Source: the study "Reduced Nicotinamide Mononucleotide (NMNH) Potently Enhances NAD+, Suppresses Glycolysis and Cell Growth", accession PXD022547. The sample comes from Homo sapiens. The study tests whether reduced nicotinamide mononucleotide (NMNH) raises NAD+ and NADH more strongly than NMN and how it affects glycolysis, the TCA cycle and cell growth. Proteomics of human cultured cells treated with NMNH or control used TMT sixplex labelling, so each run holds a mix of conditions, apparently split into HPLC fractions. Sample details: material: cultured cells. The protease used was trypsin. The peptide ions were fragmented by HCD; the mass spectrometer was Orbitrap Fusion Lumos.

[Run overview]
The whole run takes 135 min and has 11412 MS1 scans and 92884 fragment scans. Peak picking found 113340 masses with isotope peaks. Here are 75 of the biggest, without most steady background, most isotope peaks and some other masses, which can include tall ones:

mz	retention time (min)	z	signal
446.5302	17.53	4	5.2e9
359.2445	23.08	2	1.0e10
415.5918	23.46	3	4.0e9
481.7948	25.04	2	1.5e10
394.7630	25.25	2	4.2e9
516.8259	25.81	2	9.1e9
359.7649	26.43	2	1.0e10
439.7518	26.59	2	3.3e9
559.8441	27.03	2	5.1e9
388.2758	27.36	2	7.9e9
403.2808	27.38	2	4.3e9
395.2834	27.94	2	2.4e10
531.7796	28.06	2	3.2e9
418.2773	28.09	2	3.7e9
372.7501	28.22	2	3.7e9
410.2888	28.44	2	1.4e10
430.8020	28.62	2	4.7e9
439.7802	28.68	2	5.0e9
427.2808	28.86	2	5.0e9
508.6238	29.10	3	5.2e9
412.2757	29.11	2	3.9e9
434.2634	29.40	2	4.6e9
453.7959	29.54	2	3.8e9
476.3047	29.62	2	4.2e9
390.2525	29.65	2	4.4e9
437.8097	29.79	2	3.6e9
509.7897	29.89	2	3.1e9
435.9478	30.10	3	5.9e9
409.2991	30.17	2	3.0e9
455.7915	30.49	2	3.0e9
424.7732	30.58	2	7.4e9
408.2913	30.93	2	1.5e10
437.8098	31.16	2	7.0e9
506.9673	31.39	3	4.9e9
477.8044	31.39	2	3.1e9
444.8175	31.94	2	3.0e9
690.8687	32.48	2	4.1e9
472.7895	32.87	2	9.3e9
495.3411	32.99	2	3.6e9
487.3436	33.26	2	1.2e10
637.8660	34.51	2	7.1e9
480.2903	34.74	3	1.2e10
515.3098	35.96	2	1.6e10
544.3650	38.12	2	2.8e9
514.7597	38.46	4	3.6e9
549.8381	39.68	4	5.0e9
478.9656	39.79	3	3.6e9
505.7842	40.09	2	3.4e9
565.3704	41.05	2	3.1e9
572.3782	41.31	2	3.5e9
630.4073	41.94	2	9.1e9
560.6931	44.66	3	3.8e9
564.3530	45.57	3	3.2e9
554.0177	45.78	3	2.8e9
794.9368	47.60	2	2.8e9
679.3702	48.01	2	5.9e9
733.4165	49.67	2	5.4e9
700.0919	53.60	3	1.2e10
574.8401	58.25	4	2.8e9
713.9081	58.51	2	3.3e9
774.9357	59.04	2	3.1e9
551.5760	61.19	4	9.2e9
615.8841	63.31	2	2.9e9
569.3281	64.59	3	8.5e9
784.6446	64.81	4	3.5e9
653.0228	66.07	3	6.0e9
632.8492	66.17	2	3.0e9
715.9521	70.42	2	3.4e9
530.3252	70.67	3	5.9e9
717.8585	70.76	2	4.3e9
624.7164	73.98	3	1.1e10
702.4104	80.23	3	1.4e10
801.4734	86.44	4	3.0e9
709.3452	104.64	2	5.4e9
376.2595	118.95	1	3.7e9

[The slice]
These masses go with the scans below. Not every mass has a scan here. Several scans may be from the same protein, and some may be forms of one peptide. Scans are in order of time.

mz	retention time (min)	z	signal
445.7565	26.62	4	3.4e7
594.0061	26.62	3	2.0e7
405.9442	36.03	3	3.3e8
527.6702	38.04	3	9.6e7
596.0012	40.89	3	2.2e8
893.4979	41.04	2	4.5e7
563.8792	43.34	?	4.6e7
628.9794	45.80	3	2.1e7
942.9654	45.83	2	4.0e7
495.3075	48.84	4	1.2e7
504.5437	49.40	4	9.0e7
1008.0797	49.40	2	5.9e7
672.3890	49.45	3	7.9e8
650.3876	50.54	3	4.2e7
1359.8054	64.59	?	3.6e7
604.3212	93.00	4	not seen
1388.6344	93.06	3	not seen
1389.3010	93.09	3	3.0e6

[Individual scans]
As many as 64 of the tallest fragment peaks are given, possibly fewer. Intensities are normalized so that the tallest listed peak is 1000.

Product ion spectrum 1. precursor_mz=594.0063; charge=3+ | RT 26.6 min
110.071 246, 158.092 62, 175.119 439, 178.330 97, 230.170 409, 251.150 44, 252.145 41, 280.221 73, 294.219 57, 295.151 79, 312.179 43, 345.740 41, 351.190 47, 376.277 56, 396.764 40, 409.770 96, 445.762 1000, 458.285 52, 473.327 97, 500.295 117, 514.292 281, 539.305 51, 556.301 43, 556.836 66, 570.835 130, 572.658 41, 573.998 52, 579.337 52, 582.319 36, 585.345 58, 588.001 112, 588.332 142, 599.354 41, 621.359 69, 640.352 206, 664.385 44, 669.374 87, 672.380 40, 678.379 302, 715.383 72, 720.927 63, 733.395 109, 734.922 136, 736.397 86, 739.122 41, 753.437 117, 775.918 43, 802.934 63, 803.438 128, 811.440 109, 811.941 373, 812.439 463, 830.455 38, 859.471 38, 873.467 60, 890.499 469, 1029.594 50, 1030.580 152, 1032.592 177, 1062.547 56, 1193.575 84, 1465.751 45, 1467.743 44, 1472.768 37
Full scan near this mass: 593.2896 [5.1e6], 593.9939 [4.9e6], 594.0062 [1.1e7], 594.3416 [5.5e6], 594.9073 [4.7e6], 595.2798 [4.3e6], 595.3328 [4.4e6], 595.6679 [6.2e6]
Best hit: (+229.16)-K(+229.16)MGDHLTNLHR, 0.99
From: Ferritin light chain (FTL, P02792)
Assignments: 110.071 imm. H, 158.092 y1-NH3, 175.119 y1, 230.170 tag ion, 251.150 int. HL, 294.219 b1++, 295.151 y2-NH3, 312.179 y2, 445.762 b4++, 514.292 b5++, 539.305 y4, 570.835 b6++, 588.001 p-H2O+++, 588.332 p-NH3+++, 621.359 b7++, 640.352 y5, 669.374 b8-H2O++, 678.379 b8++, 734.922 b9++, 753.437 y6, 873.467 y7-NH3, 1062.547 y9, 1193.575 y10

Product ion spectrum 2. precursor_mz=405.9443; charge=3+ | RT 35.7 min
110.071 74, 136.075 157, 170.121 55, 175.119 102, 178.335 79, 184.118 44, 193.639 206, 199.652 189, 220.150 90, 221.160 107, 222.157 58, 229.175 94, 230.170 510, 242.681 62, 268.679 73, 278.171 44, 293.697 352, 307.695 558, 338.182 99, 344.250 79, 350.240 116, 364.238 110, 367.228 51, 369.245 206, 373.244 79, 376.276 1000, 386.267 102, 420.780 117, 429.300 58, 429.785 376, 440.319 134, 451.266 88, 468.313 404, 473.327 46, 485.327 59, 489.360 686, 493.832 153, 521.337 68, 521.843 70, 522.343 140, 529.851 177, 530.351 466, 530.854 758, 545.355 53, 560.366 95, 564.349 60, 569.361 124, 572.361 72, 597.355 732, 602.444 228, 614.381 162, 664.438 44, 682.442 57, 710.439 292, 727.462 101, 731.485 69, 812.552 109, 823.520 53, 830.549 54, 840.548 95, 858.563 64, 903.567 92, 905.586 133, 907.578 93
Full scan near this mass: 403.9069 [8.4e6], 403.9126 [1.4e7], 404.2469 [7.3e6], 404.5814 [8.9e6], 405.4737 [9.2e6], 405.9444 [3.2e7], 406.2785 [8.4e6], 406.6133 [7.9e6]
Best hit: AANK(+229.16)ILK(+229.16), 0.70
From: Serine/threonine-protein kinase mTOR (MTOR, P42345) (or a close relative), if the peptide is right
Assignments: 230.170 tag ion, 307.695 b4++, 364.238 b5++, 376.276 y1, 420.780 b6++, 489.360 y2, 597.355 b4-NH3, 602.444 y3, 614.381 b4, 710.439 b5-NH3, 727.462 b5, 812.552 a6, 823.520 b6-NH3, 840.548 b6

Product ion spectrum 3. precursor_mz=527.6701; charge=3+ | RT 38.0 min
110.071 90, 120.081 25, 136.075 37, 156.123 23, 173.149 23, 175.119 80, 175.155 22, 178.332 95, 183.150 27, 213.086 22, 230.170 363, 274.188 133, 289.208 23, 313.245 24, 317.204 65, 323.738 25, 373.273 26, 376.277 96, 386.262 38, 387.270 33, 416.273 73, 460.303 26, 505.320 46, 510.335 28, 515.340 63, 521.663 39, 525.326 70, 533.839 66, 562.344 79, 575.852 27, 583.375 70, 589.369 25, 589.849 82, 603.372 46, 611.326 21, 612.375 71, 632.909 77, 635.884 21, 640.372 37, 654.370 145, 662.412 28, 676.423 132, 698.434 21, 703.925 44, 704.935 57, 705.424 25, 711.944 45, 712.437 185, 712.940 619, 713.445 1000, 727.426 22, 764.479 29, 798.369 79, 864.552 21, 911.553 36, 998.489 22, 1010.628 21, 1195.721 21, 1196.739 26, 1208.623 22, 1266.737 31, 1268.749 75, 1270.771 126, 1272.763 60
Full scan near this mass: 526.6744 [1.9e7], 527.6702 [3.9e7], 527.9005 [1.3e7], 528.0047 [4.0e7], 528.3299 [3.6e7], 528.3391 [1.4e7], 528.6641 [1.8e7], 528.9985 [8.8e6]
Best hit: (+229.16)-SVVFK(+229.16)GEK(+229.16), 0.99
From: Nephronectin (NPNT, Q6UXI9)
Assignments: 120.081 imm. F, 230.170 tag ion, 289.208 a1, 317.204 b1, 376.277 y1, 416.273 b2, 460.303 y4++, 505.320 y2, 510.335 b5++, 515.340 b3, 521.663 p-H2O+++, 525.326 y5-NH3++, 533.839 y5++, 562.344 y3, 583.375 y6++, 603.372 b7++, 632.909 y7++, 662.412 b4

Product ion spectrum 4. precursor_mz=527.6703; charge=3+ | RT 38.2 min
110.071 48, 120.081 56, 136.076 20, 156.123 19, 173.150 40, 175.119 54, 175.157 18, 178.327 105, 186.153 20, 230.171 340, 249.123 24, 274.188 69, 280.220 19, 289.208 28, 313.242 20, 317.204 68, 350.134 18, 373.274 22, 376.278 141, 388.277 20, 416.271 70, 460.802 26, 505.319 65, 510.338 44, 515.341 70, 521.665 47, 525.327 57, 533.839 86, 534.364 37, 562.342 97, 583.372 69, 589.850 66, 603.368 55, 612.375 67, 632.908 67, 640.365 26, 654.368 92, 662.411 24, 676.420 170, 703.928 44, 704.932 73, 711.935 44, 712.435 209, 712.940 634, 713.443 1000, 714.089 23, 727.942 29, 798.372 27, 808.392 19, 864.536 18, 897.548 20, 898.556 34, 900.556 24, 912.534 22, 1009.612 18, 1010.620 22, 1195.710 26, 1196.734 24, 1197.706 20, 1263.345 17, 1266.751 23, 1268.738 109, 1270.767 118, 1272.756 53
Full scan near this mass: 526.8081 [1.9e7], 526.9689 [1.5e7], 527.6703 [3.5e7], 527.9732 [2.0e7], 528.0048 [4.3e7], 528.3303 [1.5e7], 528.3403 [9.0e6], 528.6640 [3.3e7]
The same precursor as scan 3 and at about the same time. The peaks in common include that scan's b5++, b7++, y1, y2, y3, y5++, y6++ and y7++.
Best hit: (+229.16)-SVVFK(+229.16)GEK(+229.16), 0.99
From: Nephronectin (NPNT, Q6UXI9)
Assignments: 120.081 imm. F, 230.171 tag ion, 289.208 a1, 317.204 b1, 376.278 y1, 388.277 a2, 416.271 b2, 505.319 y2, 510.338 b5++, 515.341 b3, 521.665 p-H2O+++, 525.327 y5-NH3++, 533.839 y5++, 562.342 y3, 583.372 y6++, 603.368 b7++, 632.908 y7++, 662.411 b4

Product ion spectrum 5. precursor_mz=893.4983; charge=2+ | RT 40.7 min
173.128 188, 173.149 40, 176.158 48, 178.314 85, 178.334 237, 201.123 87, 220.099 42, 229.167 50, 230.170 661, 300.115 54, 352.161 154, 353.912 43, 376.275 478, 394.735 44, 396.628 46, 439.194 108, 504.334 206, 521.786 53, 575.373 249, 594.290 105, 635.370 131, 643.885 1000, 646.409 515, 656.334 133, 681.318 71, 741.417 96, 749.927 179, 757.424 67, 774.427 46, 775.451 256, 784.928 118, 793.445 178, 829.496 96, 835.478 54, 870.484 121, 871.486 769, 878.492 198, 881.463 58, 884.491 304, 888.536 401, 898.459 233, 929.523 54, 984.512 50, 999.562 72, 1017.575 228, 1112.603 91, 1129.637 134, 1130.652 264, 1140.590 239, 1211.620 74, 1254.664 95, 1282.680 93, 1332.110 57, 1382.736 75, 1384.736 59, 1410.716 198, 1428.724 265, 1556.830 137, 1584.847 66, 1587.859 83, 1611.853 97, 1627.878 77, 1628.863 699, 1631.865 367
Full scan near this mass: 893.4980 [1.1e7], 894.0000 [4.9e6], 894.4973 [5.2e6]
Best hit: TVSPDRLELEAAQK(+229.16), 0.99
From: Importin subunit beta-1 (KPNB1, Q14974)
Assignments: 173.128 a2, 201.123 b2, 230.170 tag ion, 376.275 y1, 504.334 y2, 575.373 y3, 635.370 y9-NH3++, 643.885 y9++, 646.409 y4, 656.334 b6, 741.417 y11-NH3++, 749.927 y11++, 775.451 y5, 784.928 y12-NH3++, 793.445 y12++, 884.491 p-H2O++, 888.536 y6, 898.459 b8, 999.562 y7-H2O, 1017.575 y7, 1130.652 y8, 1140.590 b10, 1211.620 b11, 1254.664 a12, 1282.680 b12, 1410.716 b13

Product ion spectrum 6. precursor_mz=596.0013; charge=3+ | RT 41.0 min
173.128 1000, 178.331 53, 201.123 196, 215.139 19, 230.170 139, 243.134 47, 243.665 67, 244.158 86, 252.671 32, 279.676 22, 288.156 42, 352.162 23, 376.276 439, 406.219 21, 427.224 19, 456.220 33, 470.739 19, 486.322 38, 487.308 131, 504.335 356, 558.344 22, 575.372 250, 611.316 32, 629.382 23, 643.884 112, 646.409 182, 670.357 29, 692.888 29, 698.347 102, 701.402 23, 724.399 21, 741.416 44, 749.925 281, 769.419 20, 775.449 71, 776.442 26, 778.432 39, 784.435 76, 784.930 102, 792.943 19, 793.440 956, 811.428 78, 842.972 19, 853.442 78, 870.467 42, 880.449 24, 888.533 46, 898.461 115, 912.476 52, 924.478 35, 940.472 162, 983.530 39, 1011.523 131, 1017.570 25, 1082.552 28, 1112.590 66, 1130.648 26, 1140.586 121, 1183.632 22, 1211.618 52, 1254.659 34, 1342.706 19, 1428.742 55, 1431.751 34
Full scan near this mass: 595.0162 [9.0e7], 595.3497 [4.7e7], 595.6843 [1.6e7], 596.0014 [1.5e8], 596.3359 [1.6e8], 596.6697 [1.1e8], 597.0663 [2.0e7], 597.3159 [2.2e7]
The same neutral mass as scan 5, in a different charge state and at about the same time. Shared peaks include that scan's y4, y5, y6, y7, y8, y9++, y11++ and y12++.
Best hit: TVSPDRLELEAAQK(+229.16), 0.99
From: Importin subunit beta-1 (KPNB1, Q14974)
Assignments: 173.128 a2, 201.123 b2, 215.139 int. LE-CO, 230.170 tag ion, 243.134 int. LE, 244.158 y2-NH3++, 252.671 y2++, 279.676 y3-NH3++, 288.156 b3, 376.276 y1, 456.220 int. SPDR, 486.322 y2-H2O, 487.308 y2-NH3, 504.335 y2, 558.344 y3-NH3, 575.372 y3, 611.316 int. PDRLE, 629.382 y4-NH3, 643.884 y9++, 646.409 y4, 692.888 y10-NH3++, 701.402 y10++, 724.399 int. PDRLEL, 741.416 y11-NH3++, 749.925 y11++, 769.419 b7, 775.449 y5, 784.435 y12-H2O++, 784.930 y12-NH3++, 793.440 y12++, 842.972 y13++, 870.467 a8, 880.449 b8-H2O, 888.533 y6, 898.461 b8, 1017.570 y7, 1112.590 a10, 1130.648 y8, 1140.586 b10, 1183.632 a11, 1211.618 b11

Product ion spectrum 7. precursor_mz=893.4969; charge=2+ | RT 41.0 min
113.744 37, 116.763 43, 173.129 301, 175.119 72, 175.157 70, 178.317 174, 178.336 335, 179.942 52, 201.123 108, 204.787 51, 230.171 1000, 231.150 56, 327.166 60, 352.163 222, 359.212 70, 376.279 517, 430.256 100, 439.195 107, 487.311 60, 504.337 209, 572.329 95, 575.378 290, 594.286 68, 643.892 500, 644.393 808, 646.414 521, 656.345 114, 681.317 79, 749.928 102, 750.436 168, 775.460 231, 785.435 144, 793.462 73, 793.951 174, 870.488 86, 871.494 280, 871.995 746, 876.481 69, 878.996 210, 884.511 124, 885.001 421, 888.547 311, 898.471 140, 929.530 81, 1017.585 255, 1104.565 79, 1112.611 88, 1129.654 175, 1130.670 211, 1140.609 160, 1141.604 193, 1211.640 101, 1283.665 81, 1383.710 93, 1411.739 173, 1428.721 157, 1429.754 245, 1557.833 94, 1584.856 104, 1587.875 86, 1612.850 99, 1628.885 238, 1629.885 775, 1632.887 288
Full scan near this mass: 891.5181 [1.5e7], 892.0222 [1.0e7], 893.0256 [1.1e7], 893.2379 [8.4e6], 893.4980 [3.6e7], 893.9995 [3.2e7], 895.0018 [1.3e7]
Same precursor as scan 5 and at about the same time. Recurring here: that scan's y4, y5, y6, y7, y8, y9++, y11++ and y12++.
Best hit: TVSPDRLELEAAQK(+229.16), 0.99
From: Importin subunit beta-1 (KPNB1, Q14974)
Assignments: 173.129 a2, 201.123 b2, 230.171 tag ion, 376.279 y1, 487.311 y2-NH3, 504.337 y2, 575.378 y3, 643.892 y9++, 646.414 y4, 656.345 b6, 749.928 y11++, 750.436 y11++ 13C, 775.460 y5, 793.462 y12++, 884.511 p-H2O++, 885.001 p-NH3++, 888.547 y6, 898.471 b8, 1017.585 y7, 1112.611 a10, 1130.670 y8, 1140.609 b10, 1141.604 b10 13C, 1211.640 b11

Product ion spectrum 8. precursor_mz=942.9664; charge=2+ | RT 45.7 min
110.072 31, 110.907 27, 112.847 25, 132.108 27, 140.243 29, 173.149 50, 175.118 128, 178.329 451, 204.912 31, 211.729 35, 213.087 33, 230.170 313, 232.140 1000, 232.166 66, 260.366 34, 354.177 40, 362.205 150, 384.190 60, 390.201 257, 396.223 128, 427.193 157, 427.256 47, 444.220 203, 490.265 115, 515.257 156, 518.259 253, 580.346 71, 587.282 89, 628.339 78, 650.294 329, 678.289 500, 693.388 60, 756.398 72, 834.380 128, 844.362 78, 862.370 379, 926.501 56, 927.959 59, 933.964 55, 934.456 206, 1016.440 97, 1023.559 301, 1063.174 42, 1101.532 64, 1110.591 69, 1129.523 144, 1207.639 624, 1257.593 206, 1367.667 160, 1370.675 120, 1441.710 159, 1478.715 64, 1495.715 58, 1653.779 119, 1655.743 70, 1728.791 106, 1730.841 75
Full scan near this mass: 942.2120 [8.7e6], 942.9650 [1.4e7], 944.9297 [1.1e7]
Best hit: (+229.16)-C(+57.02)QC(+57.02)PSPGLQLAPDGR, 0.99
From: Nephronectin (NPNT, Q6UXI9)
Assignments: 175.118 y1, 213.087 int. PD, 230.170 tag ion, 232.140 y2, 362.205 a1, 390.201 b1, 396.223 int. PGLQ, 427.193 y4-NH3, 444.220 y4, 490.265 a2, 515.257 y5, 518.259 b2, 580.346 int. PGLQLA, 628.339 y6, 650.294 a3, 678.289 b3, 756.398 y7, 834.380 a5, 844.362 b5-H2O, 862.370 b5, 926.501 y9, 933.964 p-H2O++, 934.456 p-NH3++, 1016.440 b7, 1023.559 y10, 1101.532 a8, 1110.591 y11, 1129.523 b8, 1207.639 y12, 1257.593 b9, 1367.667 y13, 1370.675 b10, 1441.710 b11, 1478.715 y14-NH3, 1495.715 y14, 1653.779 b13

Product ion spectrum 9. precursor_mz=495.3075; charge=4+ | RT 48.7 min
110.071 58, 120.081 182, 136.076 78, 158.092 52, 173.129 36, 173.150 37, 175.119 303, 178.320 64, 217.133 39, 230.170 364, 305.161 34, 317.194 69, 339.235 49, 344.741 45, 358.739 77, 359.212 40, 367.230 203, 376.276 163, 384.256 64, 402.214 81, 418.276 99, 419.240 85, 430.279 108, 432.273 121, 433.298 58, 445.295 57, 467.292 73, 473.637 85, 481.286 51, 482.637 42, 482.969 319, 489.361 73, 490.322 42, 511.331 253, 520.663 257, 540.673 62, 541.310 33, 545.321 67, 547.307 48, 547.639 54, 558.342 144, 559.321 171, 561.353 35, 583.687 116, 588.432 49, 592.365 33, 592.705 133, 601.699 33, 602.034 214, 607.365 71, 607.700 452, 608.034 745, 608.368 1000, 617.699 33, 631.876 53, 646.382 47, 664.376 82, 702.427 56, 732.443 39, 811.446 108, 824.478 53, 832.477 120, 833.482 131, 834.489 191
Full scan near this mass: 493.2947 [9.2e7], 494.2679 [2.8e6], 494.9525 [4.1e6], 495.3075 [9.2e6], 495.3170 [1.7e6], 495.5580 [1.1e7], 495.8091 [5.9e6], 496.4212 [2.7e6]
Best hit: (+229.16)-EK(+229.16)FPEK(+229.16)IPFR, 0.99
From: Serine/threonine-protein kinase mTOR (MTOR, P42345)
Assignments: 120.081 imm. F, 158.092 y1-NH3, 175.119 y1, 230.170 tag ion, 305.161 y2-NH3, 358.739 b2++, 359.212 b1, 402.214 y3-NH3, 419.240 y3, 432.273 b3++, 445.295 y5++, 482.969 b6+++, 520.663 b7+++, 540.673 y9+++, 545.321 b5++, 558.342 y7++, 602.034 b9+++, 631.876 y8++

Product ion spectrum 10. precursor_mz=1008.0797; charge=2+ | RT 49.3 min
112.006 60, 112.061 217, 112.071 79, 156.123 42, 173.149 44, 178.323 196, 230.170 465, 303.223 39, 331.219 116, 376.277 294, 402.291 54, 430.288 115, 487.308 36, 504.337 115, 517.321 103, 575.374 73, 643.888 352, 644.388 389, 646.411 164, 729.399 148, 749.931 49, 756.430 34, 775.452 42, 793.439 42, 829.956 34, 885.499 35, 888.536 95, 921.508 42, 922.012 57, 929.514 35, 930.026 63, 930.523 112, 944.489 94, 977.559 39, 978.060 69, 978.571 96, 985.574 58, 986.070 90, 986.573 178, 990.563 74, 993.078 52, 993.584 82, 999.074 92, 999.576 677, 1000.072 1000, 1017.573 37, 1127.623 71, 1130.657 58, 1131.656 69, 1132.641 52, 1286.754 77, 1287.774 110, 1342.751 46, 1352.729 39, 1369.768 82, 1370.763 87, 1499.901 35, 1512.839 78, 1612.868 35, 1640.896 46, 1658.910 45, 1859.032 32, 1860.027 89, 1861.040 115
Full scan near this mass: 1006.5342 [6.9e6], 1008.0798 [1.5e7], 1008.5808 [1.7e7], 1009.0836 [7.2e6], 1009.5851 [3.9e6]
Compared with scan 6, this peptide measures about 229.16 Da heavier. Recurring here: scan 6's y4, y5, y6, y7, y8, y9++, y11++ and y12++. Shifted by that mass: scan 6's b2 to 430.288, b3 to 517.321, b8 to 1127.623, b10 to 1369.768.
Best hit: (+229.16)-TVSPDRLELEAAQK(+229.16), 0.99
From: Importin subunit beta-1 (KPNB1, Q14974)
Assignments: 230.170 tag ion, 303.223 a1, 331.219 b1, 376.277 y1, 402.291 a2, 430.288 b2, 487.308 y2-NH3, 504.337 y2, 517.321 b3, 575.374 y3, 643.888 y9++, 644.388 y9++ 13C, 646.411 y4, 729.399 b5, 749.931 y11++, 756.430 b12++, 775.452 y5, 793.439 y12++, 885.499 b6, 888.536 y6, 999.074 p-H2O++, 999.576 p-NH3++, 1000.072 p-NH3++ 13C, 1017.573 y7, 1127.623 b8, 1130.657 y8, 1131.656 y8 13C, 1286.754 y9, 1352.729 b10-NH3, 1369.768 b10, 1370.763 b10 13C

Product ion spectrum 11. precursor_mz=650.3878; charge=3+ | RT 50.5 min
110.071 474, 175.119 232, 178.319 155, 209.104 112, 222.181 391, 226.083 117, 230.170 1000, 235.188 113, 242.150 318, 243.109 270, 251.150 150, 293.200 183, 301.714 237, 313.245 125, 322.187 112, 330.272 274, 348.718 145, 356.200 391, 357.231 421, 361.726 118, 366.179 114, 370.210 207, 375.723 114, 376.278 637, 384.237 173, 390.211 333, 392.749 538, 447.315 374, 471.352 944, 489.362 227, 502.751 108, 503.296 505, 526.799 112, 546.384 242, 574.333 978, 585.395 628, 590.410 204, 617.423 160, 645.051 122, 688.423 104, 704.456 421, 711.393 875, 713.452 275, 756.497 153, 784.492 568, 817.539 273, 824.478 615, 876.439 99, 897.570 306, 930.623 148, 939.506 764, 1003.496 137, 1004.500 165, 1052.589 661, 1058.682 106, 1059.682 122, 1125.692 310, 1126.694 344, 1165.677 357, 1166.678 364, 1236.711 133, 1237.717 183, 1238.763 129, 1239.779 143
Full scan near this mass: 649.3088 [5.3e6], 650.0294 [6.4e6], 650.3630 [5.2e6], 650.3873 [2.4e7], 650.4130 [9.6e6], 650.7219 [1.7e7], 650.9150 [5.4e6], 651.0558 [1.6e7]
Best hit: K(+229.16)LNQALLDLHALGSAR, 0.98
From: Ferritin light chain (FTL, P02792)
Assignments: 110.071 imm. H, 175.119 y1, 209.104 int. HA, 230.170 tag ion, 242.150 int. ALG, 243.109 int. NQ, 251.150 int. LH, 293.200 b3++, 322.187 int. LHA, 330.272 a1, 348.718 b4-NH3++, 356.200 y7++, 357.231 b4++, 366.179 int. DLH, 384.237 b5-NH3++, 390.211 y4, 392.749 b5++, 471.352 b2, 503.296 y5, 526.799 y10++, 574.333 y6, 585.395 b3, 688.423 b10++, 711.393 y7, 713.452 b4, 756.497 a5, 784.492 b5, 824.478 y8, 897.570 b6, 939.506 y9, 1052.589 y10, 1125.692 b8, 1126.694 b8 13C, 1165.677 y11, 1166.678 y11 13C, 1236.711 y12, 1237.717 y12 13C, 1238.763 b9

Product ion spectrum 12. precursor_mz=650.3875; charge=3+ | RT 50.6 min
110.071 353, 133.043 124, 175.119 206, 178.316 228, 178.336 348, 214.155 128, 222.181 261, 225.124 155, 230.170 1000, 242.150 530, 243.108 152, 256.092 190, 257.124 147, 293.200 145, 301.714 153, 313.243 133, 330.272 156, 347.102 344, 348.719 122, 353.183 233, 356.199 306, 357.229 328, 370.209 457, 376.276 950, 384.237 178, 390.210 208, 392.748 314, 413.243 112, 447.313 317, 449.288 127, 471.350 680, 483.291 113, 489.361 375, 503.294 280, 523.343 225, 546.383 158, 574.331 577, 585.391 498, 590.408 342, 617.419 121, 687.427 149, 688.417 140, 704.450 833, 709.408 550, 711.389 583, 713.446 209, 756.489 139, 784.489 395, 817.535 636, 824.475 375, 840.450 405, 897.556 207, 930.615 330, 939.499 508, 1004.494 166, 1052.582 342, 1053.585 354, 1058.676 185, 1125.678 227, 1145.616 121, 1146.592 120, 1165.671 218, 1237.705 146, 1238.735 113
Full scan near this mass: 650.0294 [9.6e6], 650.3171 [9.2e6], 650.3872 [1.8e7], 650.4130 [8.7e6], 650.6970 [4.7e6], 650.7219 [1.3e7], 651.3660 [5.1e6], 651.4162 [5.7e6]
The same precursor as scan 11 and at about the same time. Shared peaks include scan 11's y5, y6, y7, y7++, y8, y9, y10 and y11.
Best hit: K(+229.16)LNQALLDLHALGSAR, 0.99
From: Ferritin light chain (FTL, P02792)
Assignments: 110.071 imm. H, 175.119 y1, 230.170 tag ion, 242.150 int. ALG, 293.200 b3++, 330.272 a1, 348.719 b4-NH3++, 356.199 y7++, 357.229 b4++, 384.237 b5-NH3++, 390.210 y4, 392.748 b5++, 449.288 b6++, 471.350 b2, 503.294 y5, 574.331 y6, 585.391 b3, 688.417 b10++, 711.389 y7, 713.446 b4, 756.489 a5, 784.489 b5, 824.475 y8, 939.499 y9, 1052.582 y10, 1053.585 y10 13C, 1125.678 b8, 1165.671 y11

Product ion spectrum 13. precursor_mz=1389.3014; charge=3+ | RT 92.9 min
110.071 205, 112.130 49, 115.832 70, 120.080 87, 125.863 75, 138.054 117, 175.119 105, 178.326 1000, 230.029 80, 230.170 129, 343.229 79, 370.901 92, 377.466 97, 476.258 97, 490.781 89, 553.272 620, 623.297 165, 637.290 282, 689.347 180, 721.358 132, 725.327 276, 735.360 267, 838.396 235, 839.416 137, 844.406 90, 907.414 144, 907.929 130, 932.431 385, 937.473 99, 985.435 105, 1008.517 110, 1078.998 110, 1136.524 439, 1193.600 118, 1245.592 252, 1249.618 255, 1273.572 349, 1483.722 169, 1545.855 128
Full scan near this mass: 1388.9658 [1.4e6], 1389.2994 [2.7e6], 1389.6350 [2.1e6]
Best hit: (+229.16)-GSWEQDFGHPVSQESSWSQEYSFGPSAVLGDFGSSR at M+2, 0.90
From: SURP and G-patch domain-containing protein 2 (SUGP2, Q8IX01)
Assignments: 110.071 imm. H, 120.080 imm. F, 175.119 y1, 230.170 tag ion, 553.272 y5, 637.290 b9++, 689.347 b4, 725.327 y7, 735.360 b11++, 838.396 y8, 907.414 b14++, 932.431 b6, 937.473 y9, 985.435 b16-H2O++, 1008.517 y10, 1136.524 b8, 1245.592 a9, 1249.618 y13, 1273.572 b9, 1483.722 y15

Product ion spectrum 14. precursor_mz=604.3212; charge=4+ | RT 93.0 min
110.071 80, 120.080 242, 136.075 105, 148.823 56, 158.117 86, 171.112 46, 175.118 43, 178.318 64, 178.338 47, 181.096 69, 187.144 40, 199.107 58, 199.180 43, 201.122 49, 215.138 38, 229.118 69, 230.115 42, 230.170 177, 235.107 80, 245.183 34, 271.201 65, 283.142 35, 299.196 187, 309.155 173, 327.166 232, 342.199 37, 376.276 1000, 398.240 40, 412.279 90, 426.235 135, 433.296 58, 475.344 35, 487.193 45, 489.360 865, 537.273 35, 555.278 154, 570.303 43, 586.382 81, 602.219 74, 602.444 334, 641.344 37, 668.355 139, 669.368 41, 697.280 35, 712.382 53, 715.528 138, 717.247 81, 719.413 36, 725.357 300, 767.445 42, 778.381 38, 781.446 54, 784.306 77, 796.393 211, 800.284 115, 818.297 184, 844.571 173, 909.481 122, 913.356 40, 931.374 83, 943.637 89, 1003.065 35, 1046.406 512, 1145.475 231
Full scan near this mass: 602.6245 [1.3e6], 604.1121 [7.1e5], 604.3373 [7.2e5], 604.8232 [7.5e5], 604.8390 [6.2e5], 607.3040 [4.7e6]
Best hit: DFSHDDTLDVPTQVELLIK(+229.16), 0.99
From: Serine/threonine-protein kinase mTOR (MTOR, P42345)
Assignments: 110.071 imm. H, 120.080 imm. F, 171.112 int. PT-CO, 181.096 int. PT-H2O, 187.144 int. TL-CO, 199.107 int. PT, 201.122 int. LD-CO, 215.138 int. TL, 229.118 int. LD, 230.115 int. TQ, 230.170 tag ion, 235.107 a2, 245.183 y2++, 309.155 int. PTQ-H2O, 327.166 int. PTQ, 342.199 int. VEL, 376.276 y1, 426.235 int. VPTQ, 487.193 b4, 489.360 y2, 555.278 int. PTQVE, 602.219 b5, 602.444 y3, 715.528 y4, 717.247 b6, 800.284 b7-H2O, 818.297 b7, 844.571 y5, 931.374 b8, 943.637 y6, 1046.406 b9, 1145.475 b10

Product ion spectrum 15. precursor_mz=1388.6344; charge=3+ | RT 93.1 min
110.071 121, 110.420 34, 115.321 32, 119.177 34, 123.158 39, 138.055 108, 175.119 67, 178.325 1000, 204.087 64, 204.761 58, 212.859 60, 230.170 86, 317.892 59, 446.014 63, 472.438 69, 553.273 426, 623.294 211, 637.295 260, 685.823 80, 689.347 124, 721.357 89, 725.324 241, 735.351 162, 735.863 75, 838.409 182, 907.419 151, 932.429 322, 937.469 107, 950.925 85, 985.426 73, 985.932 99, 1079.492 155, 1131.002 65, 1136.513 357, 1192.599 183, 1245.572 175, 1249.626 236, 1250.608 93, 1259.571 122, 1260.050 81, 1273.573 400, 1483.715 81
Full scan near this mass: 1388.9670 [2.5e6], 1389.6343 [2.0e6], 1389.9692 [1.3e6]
Best hit: (+229.16)-GSWEQDFGHPVSQESSWSQEYSFGPSAVLGDFGSSR, 0.99
From: SURP and G-patch domain-containing protein 2 (SUGP2, Q8IX01)
Assignments: 110.071 imm. H, 175.119 y1, 230.170 tag ion, 553.273 y5, 637.295 b9++, 685.823 b10++, 689.347 b4, 725.324 y7, 735.351 b11++, 838.409 y8, 907.419 b14++, 932.429 b6, 937.469 y9, 950.925 b15++, 985.932 b16-NH3++, 1079.492 b7, 1131.002 b18++, 1136.513 b8, 1192.599 y12, 1249.626 y13, 1259.571 b20++, 1273.573 b9, 1483.715 y15

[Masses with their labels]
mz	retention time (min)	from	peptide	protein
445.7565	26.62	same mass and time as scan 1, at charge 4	(+229.16)-K(+229.16)MGDHLTNLHR	FTL
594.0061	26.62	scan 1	(+229.16)-K(+229.16)MGDHLTNLHR	FTL
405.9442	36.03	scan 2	AANK(+229.16)ILK(+229.16) (uncertain)	MTOR (or a close relative), if the peptide is right
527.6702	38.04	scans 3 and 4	(+229.16)-SVVFK(+229.16)GEK(+229.16)	NPNT
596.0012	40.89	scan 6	TVSPDRLELEAAQK(+229.16)	KPNB1
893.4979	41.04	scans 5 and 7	TVSPDRLELEAAQK(+229.16)	KPNB1
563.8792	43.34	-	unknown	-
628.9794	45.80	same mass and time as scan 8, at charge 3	(+229.16)-C(+57.02)QC(+57.02)PSPGLQLAPDGR	NPNT
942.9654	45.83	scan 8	(+229.16)-C(+57.02)QC(+57.02)PSPGLQLAPDGR	NPNT
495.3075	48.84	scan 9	(+229.16)-EK(+229.16)FPEK(+229.16)IPFR	MTOR
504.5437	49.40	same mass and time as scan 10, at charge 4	(+229.16)-TVSPDRLELEAAQK(+229.16)	KPNB1
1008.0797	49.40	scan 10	(+229.16)-TVSPDRLELEAAQK(+229.16)	KPNB1
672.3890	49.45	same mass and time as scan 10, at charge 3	(+229.16)-TVSPDRLELEAAQK(+229.16)	KPNB1
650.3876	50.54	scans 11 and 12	K(+229.16)LNQALLDLHALGSAR	FTL
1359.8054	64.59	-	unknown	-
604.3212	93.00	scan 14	DFSHDDTLDVPTQVELLIK(+229.16)	MTOR
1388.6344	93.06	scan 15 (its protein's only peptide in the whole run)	(+229.16)-GSWEQDFGHPVSQESSWSQEYSFGPSAVLGDFGSSR	SUGP2 (rests on one peptide)
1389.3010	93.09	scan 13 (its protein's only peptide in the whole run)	(+229.16)-GSWEQDFGHPVSQESSWSQEYSFGPSAVLGDFGSSR at M+2	SUGP2 (rests on one peptide)

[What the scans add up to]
- Scans 1, 11 and 12: 2 peptides of Ferritin light chain (FTL, P02792). These scans cover residues 106-121 and 144-154 of its 175 residues.
- Scans 3, 4 and 8: 2 peptides of Nephronectin (NPNT, Q6UXI9). These scans cover residues 151-165 and 534-541 of its 565 residues.
- Scans 9 and 14: 2 peptides of Serine/threonine-protein kinase mTOR (MTOR, P42345). These scans cover residues 2369-2378 and 2512-2530 of its 2549 residues. Scan 2 may belong here too.